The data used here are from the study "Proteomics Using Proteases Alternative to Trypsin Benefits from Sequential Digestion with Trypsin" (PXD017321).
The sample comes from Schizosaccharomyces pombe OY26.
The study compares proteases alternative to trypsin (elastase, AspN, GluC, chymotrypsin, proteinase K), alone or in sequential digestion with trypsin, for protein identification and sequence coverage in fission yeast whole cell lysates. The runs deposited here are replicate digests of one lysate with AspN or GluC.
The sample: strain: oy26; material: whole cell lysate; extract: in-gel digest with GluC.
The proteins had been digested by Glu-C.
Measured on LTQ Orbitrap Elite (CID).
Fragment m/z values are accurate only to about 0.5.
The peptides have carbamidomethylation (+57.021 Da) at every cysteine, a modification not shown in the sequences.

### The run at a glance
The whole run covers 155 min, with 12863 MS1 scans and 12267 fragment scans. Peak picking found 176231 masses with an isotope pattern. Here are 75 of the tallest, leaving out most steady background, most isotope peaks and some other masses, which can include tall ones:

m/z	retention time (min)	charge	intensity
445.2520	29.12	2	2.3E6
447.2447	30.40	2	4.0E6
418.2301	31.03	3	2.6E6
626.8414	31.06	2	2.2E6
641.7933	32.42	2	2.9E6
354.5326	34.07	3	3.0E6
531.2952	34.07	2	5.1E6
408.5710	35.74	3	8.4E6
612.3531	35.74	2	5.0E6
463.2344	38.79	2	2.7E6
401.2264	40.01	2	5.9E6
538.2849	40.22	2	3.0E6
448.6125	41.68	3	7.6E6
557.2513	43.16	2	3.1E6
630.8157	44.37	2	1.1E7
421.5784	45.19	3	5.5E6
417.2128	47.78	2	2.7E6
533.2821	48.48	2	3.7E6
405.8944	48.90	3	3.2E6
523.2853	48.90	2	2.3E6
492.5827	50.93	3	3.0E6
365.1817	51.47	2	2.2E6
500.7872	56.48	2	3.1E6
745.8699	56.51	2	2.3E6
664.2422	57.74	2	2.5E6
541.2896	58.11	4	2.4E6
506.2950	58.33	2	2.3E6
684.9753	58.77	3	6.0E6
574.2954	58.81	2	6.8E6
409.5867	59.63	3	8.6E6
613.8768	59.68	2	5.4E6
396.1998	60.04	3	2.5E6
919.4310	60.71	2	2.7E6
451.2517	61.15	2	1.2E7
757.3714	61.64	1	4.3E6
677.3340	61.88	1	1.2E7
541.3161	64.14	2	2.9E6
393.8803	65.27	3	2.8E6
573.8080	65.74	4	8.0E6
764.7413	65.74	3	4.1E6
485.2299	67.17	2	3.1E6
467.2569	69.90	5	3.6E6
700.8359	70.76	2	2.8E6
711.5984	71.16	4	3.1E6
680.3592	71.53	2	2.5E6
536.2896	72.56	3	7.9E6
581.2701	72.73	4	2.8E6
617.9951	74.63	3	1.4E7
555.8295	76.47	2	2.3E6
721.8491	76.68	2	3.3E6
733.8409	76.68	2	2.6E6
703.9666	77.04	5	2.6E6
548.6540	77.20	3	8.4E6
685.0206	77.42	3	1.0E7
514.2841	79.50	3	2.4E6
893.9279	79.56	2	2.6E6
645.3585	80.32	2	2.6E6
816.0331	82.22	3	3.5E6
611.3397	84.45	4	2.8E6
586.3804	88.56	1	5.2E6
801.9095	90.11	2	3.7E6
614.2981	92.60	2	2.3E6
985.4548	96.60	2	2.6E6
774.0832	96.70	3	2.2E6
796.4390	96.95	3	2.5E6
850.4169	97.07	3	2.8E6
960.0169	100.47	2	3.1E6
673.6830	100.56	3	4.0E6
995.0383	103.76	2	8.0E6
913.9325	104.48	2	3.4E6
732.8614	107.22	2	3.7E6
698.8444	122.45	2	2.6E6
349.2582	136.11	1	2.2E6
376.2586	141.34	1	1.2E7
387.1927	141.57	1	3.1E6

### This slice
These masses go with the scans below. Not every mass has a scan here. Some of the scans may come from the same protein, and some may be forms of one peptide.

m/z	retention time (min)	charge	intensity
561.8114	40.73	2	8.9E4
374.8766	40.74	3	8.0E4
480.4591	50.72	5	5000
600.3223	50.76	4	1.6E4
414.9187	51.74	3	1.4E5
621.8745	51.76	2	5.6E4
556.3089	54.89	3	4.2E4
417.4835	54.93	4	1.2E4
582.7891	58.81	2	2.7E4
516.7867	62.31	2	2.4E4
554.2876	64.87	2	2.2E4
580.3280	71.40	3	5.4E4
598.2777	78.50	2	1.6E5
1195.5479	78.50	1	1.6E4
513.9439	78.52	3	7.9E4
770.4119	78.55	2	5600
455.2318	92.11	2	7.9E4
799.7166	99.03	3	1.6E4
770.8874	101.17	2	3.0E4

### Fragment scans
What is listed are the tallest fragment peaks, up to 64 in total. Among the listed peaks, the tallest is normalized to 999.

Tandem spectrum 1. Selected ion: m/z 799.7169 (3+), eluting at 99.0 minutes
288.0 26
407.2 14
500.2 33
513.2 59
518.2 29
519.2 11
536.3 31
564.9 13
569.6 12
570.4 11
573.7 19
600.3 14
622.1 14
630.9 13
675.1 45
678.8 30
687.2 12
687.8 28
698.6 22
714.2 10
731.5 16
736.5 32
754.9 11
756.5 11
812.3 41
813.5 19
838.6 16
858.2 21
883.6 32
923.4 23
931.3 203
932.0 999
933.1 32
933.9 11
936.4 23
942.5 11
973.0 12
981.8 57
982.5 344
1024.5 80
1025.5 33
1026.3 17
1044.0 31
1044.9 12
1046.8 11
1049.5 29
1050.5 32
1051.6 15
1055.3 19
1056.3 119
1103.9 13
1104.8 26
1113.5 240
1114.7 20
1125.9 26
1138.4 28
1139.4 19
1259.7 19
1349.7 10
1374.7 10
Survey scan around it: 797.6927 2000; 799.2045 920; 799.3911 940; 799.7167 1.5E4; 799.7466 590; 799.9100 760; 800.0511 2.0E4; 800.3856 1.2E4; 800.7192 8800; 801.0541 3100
Candidate peptides:
- TADFTPFRIPINPDERSEYE: 99%
Protein: UBA domain-containing protein 8 (ucp8, O94685)
Annotated peaks: 288.0 is b3, 518.2 is b5-H2O, 519.2 is b5-H2O iso1, 536.3 is b5, 687.8 is b12 2+, 812.3 is y6, 858.2 is b15 2+, 931.3 is y15 2+, 936.4 is b8, 1024.5 is y8, 1025.5 is y8 iso1, 1044.0 is b18 2+, 1049.5 is b9, 1113.5 is y18 2+, 1138.4 is y9, 1139.4 is y9 iso1

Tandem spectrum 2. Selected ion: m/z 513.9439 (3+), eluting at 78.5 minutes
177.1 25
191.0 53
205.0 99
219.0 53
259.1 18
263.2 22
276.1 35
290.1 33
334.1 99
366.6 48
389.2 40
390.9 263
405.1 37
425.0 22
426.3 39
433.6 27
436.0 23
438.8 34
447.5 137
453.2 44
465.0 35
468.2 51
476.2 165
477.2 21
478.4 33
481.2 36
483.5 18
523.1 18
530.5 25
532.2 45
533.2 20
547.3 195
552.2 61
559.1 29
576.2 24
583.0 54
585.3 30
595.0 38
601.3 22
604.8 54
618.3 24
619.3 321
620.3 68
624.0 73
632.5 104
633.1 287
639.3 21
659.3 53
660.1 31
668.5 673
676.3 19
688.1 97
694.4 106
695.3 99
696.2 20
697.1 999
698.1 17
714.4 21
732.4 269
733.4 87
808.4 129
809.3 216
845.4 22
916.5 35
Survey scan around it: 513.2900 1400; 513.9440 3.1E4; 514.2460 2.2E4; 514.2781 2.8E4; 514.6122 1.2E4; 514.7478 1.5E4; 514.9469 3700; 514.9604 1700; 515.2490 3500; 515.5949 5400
Candidate peptides:
- FGAGYKAILSRVEE: 99%
Protein: Putative aryl-alcohol dehydrogenase C977.14c (SPAC977.14c, Q9P7U2) (or a close relative)
Annotated peaks: 177.1 is a2, 205.0 is b2, 276.1 is b3, 366.6 is y6 2+, 468.2 is a5, 532.2 is y4, 533.2 is y4 iso1, 601.3 is y5-H2O, 619.3 is y5, 620.3 is y5 iso1, 632.5 is b12 2+, 633.1 is y11 2+, 668.5 is y12 2+, 688.1 is b13-H2O 2+ or y13-H2O 2+, 697.1 is y13 2+ or b13 2+, 714.4 is y6-H2O, 732.4 is y6, 733.4 is y6 iso1, 808.4 is b8, 845.4 is y7, 916.5 is y8

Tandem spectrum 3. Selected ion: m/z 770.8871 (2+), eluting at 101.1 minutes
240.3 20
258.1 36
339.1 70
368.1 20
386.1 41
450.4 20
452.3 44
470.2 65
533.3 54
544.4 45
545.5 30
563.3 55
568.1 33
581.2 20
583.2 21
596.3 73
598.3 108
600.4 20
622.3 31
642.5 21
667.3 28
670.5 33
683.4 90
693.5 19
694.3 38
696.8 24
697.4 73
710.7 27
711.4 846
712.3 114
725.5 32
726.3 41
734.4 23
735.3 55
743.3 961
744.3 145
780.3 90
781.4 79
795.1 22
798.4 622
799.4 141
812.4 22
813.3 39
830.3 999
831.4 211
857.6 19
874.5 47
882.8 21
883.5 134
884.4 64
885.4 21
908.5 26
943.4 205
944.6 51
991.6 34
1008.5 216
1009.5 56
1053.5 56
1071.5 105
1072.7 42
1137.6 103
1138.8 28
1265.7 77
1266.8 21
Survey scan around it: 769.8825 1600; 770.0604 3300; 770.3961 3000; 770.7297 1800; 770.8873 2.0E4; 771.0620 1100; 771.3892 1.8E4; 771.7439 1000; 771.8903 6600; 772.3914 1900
Candidate peptides:
- MQPLQLSPIEQQE: 99%
Protein: UBA domain-containing protein 8 (ucp8, O94685)
Annotated peaks: 258.1 is y2-H2O, 339.1 is b3-H2O, 386.1 is y3-H2O, 452.3 is b4-H2O, 470.2 is b4, 581.2 is b5-NH3, 598.3 is b5, 683.4 is a6, 694.3 is b6-NH3, 711.4 is b6, 712.3 is b6 iso1, 726.3 is y6-NH3, 743.3 is y6, 744.3 is y6 iso1, 780.3 is b7-H2O, 798.4 is b7, 799.4 is b7 iso1, 812.4 is y7-H2O, 813.3 is y7-NH3, 830.3 is y7, 831.4 is y7 iso1, 943.4 is y8, 944.6 is y8 iso1, 991.6 is b9-NH3, 1008.5 is b9, 1009.5 is b9 iso1, 1053.5 is y9-H2O, 1071.5 is y9, 1137.6 is b10, 1265.7 is b11, 1266.8 is b11 iso1

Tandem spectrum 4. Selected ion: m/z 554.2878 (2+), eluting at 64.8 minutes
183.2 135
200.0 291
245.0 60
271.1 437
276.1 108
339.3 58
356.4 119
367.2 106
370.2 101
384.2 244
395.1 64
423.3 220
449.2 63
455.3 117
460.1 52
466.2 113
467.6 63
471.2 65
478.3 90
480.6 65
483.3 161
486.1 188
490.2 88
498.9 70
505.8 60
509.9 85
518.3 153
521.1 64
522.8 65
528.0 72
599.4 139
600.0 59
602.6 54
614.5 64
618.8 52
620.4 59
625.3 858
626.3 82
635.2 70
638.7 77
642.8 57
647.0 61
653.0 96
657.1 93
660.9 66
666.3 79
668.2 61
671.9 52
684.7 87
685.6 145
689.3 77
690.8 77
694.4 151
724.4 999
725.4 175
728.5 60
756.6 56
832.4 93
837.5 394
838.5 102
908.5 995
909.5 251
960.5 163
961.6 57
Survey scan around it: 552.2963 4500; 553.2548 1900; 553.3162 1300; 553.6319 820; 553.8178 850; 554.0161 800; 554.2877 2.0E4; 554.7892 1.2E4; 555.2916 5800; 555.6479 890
Candidate peptides:
- AQAIVSDFKE: 99%
Protein: Probable coatomer subunit zeta (ret3, O74891)
Annotated peaks: 183.2 is b2-NH3, 200.0 is b2, 271.1 is b3, 276.1 is y2, 367.2 is b4-NH3, 384.2 is b4, 423.3 is y3, 483.3 is b5, 509.9 is y9-H2O 2+, 625.3 is y5, 626.3 is y5 iso1, 724.4 is y6, 725.4 is y6 iso1, 832.4 is b8, 837.5 is y7, 838.5 is y7 iso1, 908.5 is y8, 909.5 is y8 iso1, 960.5 is b9, 961.6 is b9 iso1

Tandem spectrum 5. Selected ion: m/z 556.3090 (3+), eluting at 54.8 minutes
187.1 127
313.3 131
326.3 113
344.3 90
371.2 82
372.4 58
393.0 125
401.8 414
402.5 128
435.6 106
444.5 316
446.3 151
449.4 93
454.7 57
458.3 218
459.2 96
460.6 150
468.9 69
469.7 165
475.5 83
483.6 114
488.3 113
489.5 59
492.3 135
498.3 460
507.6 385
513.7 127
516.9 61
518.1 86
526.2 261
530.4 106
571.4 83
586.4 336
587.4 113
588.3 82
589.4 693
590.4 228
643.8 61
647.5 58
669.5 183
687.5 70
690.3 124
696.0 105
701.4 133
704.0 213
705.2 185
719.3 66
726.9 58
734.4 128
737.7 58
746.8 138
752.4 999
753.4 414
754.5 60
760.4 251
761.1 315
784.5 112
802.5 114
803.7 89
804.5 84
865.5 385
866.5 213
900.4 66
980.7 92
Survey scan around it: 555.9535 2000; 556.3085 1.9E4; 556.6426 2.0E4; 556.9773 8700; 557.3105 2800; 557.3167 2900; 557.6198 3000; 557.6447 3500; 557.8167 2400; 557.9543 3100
Candidate peptides:
- TIRSKTDLYTRALE: 99%
Protein: Putative aryl-alcohol dehydrogenase C977.14c (SPAC977.14c, Q9P7U2) (or a close relative)
Annotated peaks: 344.3 is b6 2+, 371.2 is b3, 401.8 is b7 2+, 446.3 is b11 3+, 449.4 is b8-H2O 2+, 458.3 is b4 or b8 2+, 488.3 is y4, 507.6 is b13 3+, 571.4 is y5-H2O, 586.4 is b5, 587.4 is b5 iso1, 589.4 is y5, 669.5 is b6-H2O, 687.5 is b6, 704.0 is b12 2+, 726.9 is y12 2+, 752.4 is y6, 753.4 is y6 iso1, 760.4 is b13 2+, 784.5 is b7-H2O, 802.5 is b7, 865.5 is y7, 866.5 is y7 iso1, 980.7 is y8

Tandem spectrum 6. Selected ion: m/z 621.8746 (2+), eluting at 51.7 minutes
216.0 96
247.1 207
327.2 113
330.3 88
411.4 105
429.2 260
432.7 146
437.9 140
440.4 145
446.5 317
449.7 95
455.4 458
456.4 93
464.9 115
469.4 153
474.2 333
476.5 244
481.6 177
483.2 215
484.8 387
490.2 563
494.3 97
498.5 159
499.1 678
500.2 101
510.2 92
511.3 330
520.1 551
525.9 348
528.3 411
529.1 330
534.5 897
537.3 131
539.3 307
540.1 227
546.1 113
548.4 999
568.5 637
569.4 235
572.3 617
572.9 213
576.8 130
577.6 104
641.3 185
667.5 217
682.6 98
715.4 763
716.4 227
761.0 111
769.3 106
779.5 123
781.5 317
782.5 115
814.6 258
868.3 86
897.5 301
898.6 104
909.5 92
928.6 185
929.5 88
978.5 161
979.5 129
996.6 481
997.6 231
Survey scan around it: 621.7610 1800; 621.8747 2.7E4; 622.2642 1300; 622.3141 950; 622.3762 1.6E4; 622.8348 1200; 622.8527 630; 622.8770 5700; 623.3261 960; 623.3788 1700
Candidate peptides:
- VSQNVIKKVVE: 99%
Protein: Curved DNA-binding protein (cdb4, Q09184)
Annotated peaks: 247.1 is y2, 429.2 is b4, 464.9 is y8 2+, 474.2 is y4, 510.2 is b5-H2O, 528.3 is b5, 548.4 is b10 2+, 572.3 is y10 2+, 641.3 is b6, 715.4 is y6, 716.4 is y6 iso1, 769.3 is b7, 814.6 is y7, 897.5 is b8, 898.6 is b8 iso1, 928.6 is y8, 929.5 is y8 iso1, 978.5 is b9-H2O, 996.6 is b9, 997.6 is b9 iso1

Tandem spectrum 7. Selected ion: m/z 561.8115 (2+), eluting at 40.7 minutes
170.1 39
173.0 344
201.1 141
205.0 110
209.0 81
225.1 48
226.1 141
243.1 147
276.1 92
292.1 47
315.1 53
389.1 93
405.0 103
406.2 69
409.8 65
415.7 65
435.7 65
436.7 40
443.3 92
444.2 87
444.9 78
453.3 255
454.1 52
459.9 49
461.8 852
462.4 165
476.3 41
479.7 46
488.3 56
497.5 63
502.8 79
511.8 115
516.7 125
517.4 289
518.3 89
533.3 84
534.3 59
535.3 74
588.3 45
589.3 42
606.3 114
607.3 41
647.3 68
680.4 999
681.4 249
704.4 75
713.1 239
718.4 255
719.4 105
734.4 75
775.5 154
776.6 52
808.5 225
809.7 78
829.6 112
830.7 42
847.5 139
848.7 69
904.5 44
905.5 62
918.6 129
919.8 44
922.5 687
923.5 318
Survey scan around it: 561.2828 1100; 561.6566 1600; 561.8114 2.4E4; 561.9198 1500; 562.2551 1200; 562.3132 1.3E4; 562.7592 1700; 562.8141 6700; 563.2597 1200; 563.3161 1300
Candidate peptides:
- TVNKYKIAGE: 99%
Protein: Curved DNA-binding protein (cdb4, Q09184)
Annotated peaks: 173.0 is a2, 201.1 is b2, 205.0 is y2, 276.1 is y3, 315.1 is b3, 389.1 is y4, 405.0 is y7 2+, 443.3 is b4, 461.8 is y8 2+, 511.8 is y9 2+, 517.4 is y5, 518.3 is y5 iso1, 588.3 is b5-H2O, 606.3 is b5, 607.3 is b5 iso1, 680.4 is y6, 681.4 is y6 iso1, 734.4 is b6, 808.5 is y7, 809.7 is y7 iso1, 847.5 is b7, 848.7 is b7 iso1, 904.5 is y8-H2O, 905.5 is y8-NH3, 918.6 is b8, 922.5 is y8, 923.5 is y8 iso1

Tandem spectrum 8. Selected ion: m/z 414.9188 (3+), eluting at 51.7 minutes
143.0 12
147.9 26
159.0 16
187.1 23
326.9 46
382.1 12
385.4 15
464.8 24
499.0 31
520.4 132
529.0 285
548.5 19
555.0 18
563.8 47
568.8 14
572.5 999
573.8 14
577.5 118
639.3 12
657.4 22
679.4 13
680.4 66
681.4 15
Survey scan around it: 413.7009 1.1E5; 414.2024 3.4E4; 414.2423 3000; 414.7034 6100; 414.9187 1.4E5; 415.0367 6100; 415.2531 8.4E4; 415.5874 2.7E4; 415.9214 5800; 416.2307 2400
Candidate peptides:
- VSQNVIKKVVE: 99%
Protein: Curved DNA-binding protein (cdb4, Q09184)
Annotated peaks: 147.9 is y1, 187.1 is b2, 464.8 is y8 2+, 499.0 is b9 2+, 529.0 is y9 2+, 572.5 is y10 2+

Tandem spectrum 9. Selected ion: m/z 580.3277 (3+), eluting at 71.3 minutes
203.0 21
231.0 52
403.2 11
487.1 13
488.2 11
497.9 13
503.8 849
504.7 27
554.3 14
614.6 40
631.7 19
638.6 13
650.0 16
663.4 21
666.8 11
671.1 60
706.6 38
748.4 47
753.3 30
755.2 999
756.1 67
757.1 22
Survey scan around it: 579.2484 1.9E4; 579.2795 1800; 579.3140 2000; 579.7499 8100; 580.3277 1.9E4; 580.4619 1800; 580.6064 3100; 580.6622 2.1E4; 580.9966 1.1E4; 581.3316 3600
Candidate peptides:
- TEPALIAARVTKGPVSE: 90%
Protein: Probable coatomer subunit zeta (ret3, O74891)
Annotated peaks: 203.0 is a2, 231.0 is b2, 503.8 is y15 3+, 614.6 is y12 2+, 671.1 is y13 2+, 706.6 is y14 2+, 753.3 is b15 2+, 755.2 is y15 2+

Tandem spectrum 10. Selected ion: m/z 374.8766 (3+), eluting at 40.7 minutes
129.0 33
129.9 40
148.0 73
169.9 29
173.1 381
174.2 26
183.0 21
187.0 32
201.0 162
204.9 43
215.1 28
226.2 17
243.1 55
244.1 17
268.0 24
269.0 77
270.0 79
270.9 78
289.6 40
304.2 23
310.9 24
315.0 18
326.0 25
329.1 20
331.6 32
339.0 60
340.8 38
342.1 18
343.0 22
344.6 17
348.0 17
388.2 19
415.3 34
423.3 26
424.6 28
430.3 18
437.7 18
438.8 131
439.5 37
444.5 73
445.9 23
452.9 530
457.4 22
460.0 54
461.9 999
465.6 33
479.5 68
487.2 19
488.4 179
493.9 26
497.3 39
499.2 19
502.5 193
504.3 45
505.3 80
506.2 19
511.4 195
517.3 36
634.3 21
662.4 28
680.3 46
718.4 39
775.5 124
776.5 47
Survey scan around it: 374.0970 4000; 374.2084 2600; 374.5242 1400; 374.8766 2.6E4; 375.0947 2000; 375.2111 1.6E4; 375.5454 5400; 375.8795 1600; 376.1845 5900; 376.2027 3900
The same neutral mass as scan 7, at another charge and at about the same time. The peaks in common include scan 7's b2, y2, y5, y6, y8 2+ and y9 2+.
Candidate peptides:
- TVNKYKIAGE: 99%
Protein: Curved DNA-binding protein (cdb4, Q09184)
Annotated peaks: 148.0 is y1, 173.1 is a2, 183.0 is b2-H2O, 187.0 is y2-H2O, 201.0 is b2, 204.9 is y2, 340.8 is y6 2+, 452.9 is y8-H2O 2+, 461.9 is y8 2+, 488.4 is b9 2+, 502.5 is y9-H2O 2+, 511.4 is y9 2+, 517.3 is y5, 680.3 is y6

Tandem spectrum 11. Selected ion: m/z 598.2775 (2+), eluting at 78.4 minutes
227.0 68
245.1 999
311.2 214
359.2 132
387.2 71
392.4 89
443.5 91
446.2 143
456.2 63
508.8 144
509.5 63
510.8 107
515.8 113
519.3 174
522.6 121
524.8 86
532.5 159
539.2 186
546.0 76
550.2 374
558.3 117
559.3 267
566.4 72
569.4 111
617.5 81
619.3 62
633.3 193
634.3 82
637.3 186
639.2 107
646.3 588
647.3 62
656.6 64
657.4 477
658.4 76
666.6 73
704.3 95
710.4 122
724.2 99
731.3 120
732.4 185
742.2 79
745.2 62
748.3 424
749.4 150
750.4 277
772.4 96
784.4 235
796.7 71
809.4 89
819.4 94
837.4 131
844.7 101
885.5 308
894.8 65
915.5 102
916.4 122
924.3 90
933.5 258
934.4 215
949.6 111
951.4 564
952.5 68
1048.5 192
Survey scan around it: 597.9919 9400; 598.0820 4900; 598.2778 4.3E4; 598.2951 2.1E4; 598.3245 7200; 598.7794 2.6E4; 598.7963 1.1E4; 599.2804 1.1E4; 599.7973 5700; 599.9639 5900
Candidate peptides:
- TAVDYSLSNPE: 99%
Protein: Curved DNA-binding protein (cdb4, Q09184)
Annotated peaks: 227.0 is y2-H2O, 245.1 is y2, 359.2 is y3, 387.2 is b4, 446.2 is y4, 550.2 is b5, 559.3 is y5, 619.3 is b6-H2O, 637.3 is b6, 646.3 is y6, 647.3 is y6 iso1, 732.4 is b7-H2O, 750.4 is b7, 809.4 is y7, 819.4 is b8-H2O, 837.4 is b8, 924.3 is y8, 933.5 is b9-H2O, 951.4 is b9, 952.5 is b9 iso1, 1048.5 is b10

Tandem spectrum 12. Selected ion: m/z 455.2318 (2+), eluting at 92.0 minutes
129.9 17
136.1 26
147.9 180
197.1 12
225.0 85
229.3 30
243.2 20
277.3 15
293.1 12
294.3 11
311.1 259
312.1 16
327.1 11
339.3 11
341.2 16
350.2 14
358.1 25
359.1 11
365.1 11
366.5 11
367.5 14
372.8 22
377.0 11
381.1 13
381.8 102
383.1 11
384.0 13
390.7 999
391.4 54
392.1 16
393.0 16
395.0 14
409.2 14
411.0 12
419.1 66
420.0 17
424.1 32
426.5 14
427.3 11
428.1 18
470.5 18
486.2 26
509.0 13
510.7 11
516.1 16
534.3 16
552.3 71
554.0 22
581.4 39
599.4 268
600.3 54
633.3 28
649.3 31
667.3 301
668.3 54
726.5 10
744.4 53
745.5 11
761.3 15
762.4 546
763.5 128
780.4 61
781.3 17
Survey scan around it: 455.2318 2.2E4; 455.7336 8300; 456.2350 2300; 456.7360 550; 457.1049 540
Candidate peptides:
- EDIKYLE: 45%
- EDIKLYE: 30%
- EIDKYLE: 10%
- KDELLYE: 5%
Protein: Putative aryl-alcohol dehydrogenase C977.14c (SPAC977.14c, Q9P7U2) (or a close relative), if the peptide is right
Annotated peaks, assuming the first: 136.1 is Y immonium, 147.9 is y1, 358.1 is b3, 381.8 is b6 2+ or y6-H2O 2+, 390.7 is y6 2+, 424.1 is y3, 486.2 is b4, 552.3 is y4, 649.3 is b5, 744.4 is b6-H2O, 745.5 is b6-H2O iso1, 762.4 is b6, 763.5 is b6 iso1, 780.4 is y6, 781.3 is y6 iso1

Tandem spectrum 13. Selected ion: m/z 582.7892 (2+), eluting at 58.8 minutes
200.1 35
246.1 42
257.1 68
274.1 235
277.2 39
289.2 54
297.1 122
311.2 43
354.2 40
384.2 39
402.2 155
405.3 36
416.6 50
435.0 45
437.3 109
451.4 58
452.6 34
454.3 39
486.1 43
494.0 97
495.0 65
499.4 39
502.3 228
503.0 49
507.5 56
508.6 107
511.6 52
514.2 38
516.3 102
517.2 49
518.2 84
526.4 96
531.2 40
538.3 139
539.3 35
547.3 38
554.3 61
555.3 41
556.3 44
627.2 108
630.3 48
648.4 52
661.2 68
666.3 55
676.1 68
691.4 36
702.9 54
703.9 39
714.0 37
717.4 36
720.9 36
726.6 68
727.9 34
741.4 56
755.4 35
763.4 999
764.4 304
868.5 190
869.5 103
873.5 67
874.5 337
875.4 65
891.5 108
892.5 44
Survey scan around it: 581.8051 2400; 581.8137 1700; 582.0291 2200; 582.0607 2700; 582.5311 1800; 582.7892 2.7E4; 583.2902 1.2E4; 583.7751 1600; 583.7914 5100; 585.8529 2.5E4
Candidate peptides:
- LCQPGAKIYD: 99%
Protein: Curved DNA-binding protein (cdb4, Q09184)
Annotated peaks: 246.1 is a2, 274.1 is b2, 297.1 is y2, 384.2 is b3-H2O, 402.2 is b3, 437.3 is y8-H2O 2+, 516.3 is b9 2+, 526.4 is y9 2+, 538.3 is y4, 556.3 is b5, 627.2 is b6, 666.3 is y6, 755.4 is b7, 763.4 is y7, 764.4 is y7 iso1, 868.5 is b8, 869.5 is b8 iso1, 873.5 is y8-H2O, 874.5 is y8-NH3, 875.4 is y8-NH3 iso1, 891.5 is y8, 892.5 is y8 iso1

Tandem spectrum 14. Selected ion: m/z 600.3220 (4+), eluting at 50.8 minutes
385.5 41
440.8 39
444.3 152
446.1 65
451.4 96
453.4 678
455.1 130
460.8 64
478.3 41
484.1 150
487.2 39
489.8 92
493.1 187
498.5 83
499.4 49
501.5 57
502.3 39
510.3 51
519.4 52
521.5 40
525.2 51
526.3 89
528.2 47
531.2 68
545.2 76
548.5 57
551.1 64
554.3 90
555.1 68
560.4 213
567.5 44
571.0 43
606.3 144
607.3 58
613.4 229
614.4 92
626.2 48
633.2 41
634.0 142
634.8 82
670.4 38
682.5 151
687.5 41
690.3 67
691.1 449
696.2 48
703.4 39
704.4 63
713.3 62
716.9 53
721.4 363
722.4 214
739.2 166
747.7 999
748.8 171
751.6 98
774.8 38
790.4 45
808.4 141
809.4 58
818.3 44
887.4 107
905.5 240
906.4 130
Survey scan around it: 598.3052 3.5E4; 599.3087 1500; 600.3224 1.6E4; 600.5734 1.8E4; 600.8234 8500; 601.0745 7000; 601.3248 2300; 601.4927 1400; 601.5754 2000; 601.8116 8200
Candidate peptides:
- REVIDGKKQVILNPSDSQRSE: 99%
Protein: Curved DNA-binding protein (cdb4, Q09184)
Annotated peaks: 453.4 is y8 2+, 498.5 is b4, 519.4 is y4, 560.4 is b15 3+, 606.3 is y5, 607.3 is y5 iso1, 613.4 is b5, 614.4 is b5 iso1, 634.0 is b11 2+, 670.4 is b6, 703.4 is y6-H2O, 721.4 is y6, 722.4 is y6 iso1, 747.7 is b13 2+, 808.4 is y7, 809.4 is y7 iso1, 887.4 is y8-H2O, 905.5 is y8, 906.4 is y8 iso1

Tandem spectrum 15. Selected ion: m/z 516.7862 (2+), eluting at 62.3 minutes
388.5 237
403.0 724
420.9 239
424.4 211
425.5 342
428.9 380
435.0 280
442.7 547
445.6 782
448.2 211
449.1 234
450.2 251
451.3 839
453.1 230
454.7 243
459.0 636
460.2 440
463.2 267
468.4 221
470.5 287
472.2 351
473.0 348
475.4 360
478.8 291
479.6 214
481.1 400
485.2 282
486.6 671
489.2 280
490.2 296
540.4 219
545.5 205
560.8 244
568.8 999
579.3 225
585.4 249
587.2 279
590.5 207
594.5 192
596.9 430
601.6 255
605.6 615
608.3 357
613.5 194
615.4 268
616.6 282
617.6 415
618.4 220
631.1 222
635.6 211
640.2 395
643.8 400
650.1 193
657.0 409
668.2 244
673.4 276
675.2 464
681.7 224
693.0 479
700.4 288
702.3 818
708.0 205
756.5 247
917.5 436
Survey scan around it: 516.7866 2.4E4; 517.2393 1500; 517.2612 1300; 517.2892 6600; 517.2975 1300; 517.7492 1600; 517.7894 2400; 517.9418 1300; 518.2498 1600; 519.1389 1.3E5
Candidate peptides: none found

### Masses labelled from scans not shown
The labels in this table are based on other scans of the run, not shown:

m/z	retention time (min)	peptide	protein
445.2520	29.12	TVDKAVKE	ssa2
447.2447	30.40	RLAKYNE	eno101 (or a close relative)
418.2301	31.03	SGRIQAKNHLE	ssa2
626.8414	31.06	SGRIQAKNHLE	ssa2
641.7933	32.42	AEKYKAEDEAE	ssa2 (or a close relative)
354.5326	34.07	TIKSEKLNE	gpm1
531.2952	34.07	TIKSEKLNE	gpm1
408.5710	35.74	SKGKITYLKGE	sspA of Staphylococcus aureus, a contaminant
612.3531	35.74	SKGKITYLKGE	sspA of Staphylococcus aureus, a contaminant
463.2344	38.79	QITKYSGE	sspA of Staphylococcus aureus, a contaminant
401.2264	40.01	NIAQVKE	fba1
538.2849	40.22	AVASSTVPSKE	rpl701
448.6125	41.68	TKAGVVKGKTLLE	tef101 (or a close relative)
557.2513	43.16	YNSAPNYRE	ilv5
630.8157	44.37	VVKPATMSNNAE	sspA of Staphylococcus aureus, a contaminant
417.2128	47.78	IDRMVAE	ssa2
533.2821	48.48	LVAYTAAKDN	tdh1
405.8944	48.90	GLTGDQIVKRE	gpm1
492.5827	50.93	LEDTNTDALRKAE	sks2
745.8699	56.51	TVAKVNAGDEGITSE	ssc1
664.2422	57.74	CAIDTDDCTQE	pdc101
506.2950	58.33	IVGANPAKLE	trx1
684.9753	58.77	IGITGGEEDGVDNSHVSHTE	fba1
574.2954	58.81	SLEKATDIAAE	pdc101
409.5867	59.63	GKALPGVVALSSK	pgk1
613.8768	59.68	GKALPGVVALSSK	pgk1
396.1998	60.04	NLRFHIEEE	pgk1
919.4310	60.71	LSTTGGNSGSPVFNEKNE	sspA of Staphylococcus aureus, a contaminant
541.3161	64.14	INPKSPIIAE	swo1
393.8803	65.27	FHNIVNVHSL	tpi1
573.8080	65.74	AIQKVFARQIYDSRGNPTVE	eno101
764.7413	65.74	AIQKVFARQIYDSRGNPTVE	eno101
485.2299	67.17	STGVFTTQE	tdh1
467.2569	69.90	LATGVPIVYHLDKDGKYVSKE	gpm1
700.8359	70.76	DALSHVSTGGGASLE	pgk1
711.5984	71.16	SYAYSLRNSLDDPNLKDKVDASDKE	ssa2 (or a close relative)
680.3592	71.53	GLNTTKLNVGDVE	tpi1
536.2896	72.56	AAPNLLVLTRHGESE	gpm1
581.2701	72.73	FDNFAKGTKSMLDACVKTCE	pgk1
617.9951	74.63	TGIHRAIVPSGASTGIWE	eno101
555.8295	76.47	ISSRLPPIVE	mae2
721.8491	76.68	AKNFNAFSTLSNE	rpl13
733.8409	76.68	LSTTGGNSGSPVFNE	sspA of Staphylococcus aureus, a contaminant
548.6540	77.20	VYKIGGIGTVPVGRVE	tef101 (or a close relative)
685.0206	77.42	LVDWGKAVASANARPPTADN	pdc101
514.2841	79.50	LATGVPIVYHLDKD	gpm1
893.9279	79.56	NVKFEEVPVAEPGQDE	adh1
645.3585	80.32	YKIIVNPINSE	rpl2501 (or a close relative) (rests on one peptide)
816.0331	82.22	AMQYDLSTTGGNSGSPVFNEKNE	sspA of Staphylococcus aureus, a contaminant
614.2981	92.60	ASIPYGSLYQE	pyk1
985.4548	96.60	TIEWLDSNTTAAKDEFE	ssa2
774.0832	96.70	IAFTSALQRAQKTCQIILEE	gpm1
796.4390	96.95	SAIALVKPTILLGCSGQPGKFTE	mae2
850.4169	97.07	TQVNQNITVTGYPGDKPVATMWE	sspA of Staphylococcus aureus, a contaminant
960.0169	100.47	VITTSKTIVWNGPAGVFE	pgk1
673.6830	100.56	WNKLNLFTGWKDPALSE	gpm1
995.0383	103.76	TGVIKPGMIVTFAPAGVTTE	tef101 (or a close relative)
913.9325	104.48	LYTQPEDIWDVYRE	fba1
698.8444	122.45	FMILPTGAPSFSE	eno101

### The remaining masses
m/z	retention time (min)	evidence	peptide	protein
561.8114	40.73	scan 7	TVNKYKIAGE	cdb4
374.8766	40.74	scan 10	TVNKYKIAGE	cdb4
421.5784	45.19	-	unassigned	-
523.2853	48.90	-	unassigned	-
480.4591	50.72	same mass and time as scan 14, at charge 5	REVIDGKKQVILNPSDSQRSE	cdb4
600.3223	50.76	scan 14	REVIDGKKQVILNPSDSQRSE	cdb4
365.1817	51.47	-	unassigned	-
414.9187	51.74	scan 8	VSQNVIKKVVE	cdb4
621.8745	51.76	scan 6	VSQNVIKKVVE	cdb4
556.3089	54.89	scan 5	TIRSKTDLYTRALE	SPAC977.14c (or a close relative)
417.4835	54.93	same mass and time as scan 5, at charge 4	TIRSKTDLYTRALE	SPAC977.14c (or a close relative)
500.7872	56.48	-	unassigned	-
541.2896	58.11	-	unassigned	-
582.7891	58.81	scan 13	LCQPGAKIYD	cdb4
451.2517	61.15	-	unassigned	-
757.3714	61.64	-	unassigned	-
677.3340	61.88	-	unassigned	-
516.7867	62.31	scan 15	unassigned	-
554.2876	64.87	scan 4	AQAIVSDFKE	ret3
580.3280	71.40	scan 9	TEPALIAARVTKGPVSE	ret3
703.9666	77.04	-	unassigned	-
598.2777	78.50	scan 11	TAVDYSLSNPE	cdb4
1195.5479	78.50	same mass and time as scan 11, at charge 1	TAVDYSLSNPE	cdb4
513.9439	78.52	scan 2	FGAGYKAILSRVEE	SPAC977.14c (or a close relative)
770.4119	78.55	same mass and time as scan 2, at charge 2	FGAGYKAILSRVEE	SPAC977.14c (or a close relative)
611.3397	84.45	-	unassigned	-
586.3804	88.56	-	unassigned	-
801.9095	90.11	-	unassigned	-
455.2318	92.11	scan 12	EDIKYLE (only a guess)	SPAC977.14c (or a close relative), if the peptide is right
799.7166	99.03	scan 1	TADFTPFRIPINPDERSEYE	ucp8
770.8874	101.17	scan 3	MQPLQLSPIEQQE	ucp8
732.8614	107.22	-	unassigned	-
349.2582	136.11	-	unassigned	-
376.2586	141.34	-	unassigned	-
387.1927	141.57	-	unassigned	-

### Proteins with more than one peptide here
- Scans 1 and 3: 2 peptides of UBA domain-containing protein 8 (ucp8, O94685). These scans cover residues 1-13 and 115-134 of its 829 residues.
- Scans 2 and 5: 2 peptides of Putative aryl-alcohol dehydrogenase C977.14c (SPAC977.14c, Q9P7U2). These scans cover residues 258-285 of its 351 residues. Each could also come from a close relative. Scan 12 may belong here too.
- Scans 4 and 9: 2 peptides of Probable coatomer subunit zeta (ret3, O74891). These scans cover residues 141-167 of its 190 residues.
- Scans 6, 7, 8, 10, 11, 13 and 14: 5 peptides of Curved DNA-binding protein (cdb4, Q09184). These scans cover residues 10-51 and 194-214 of its 381 residues.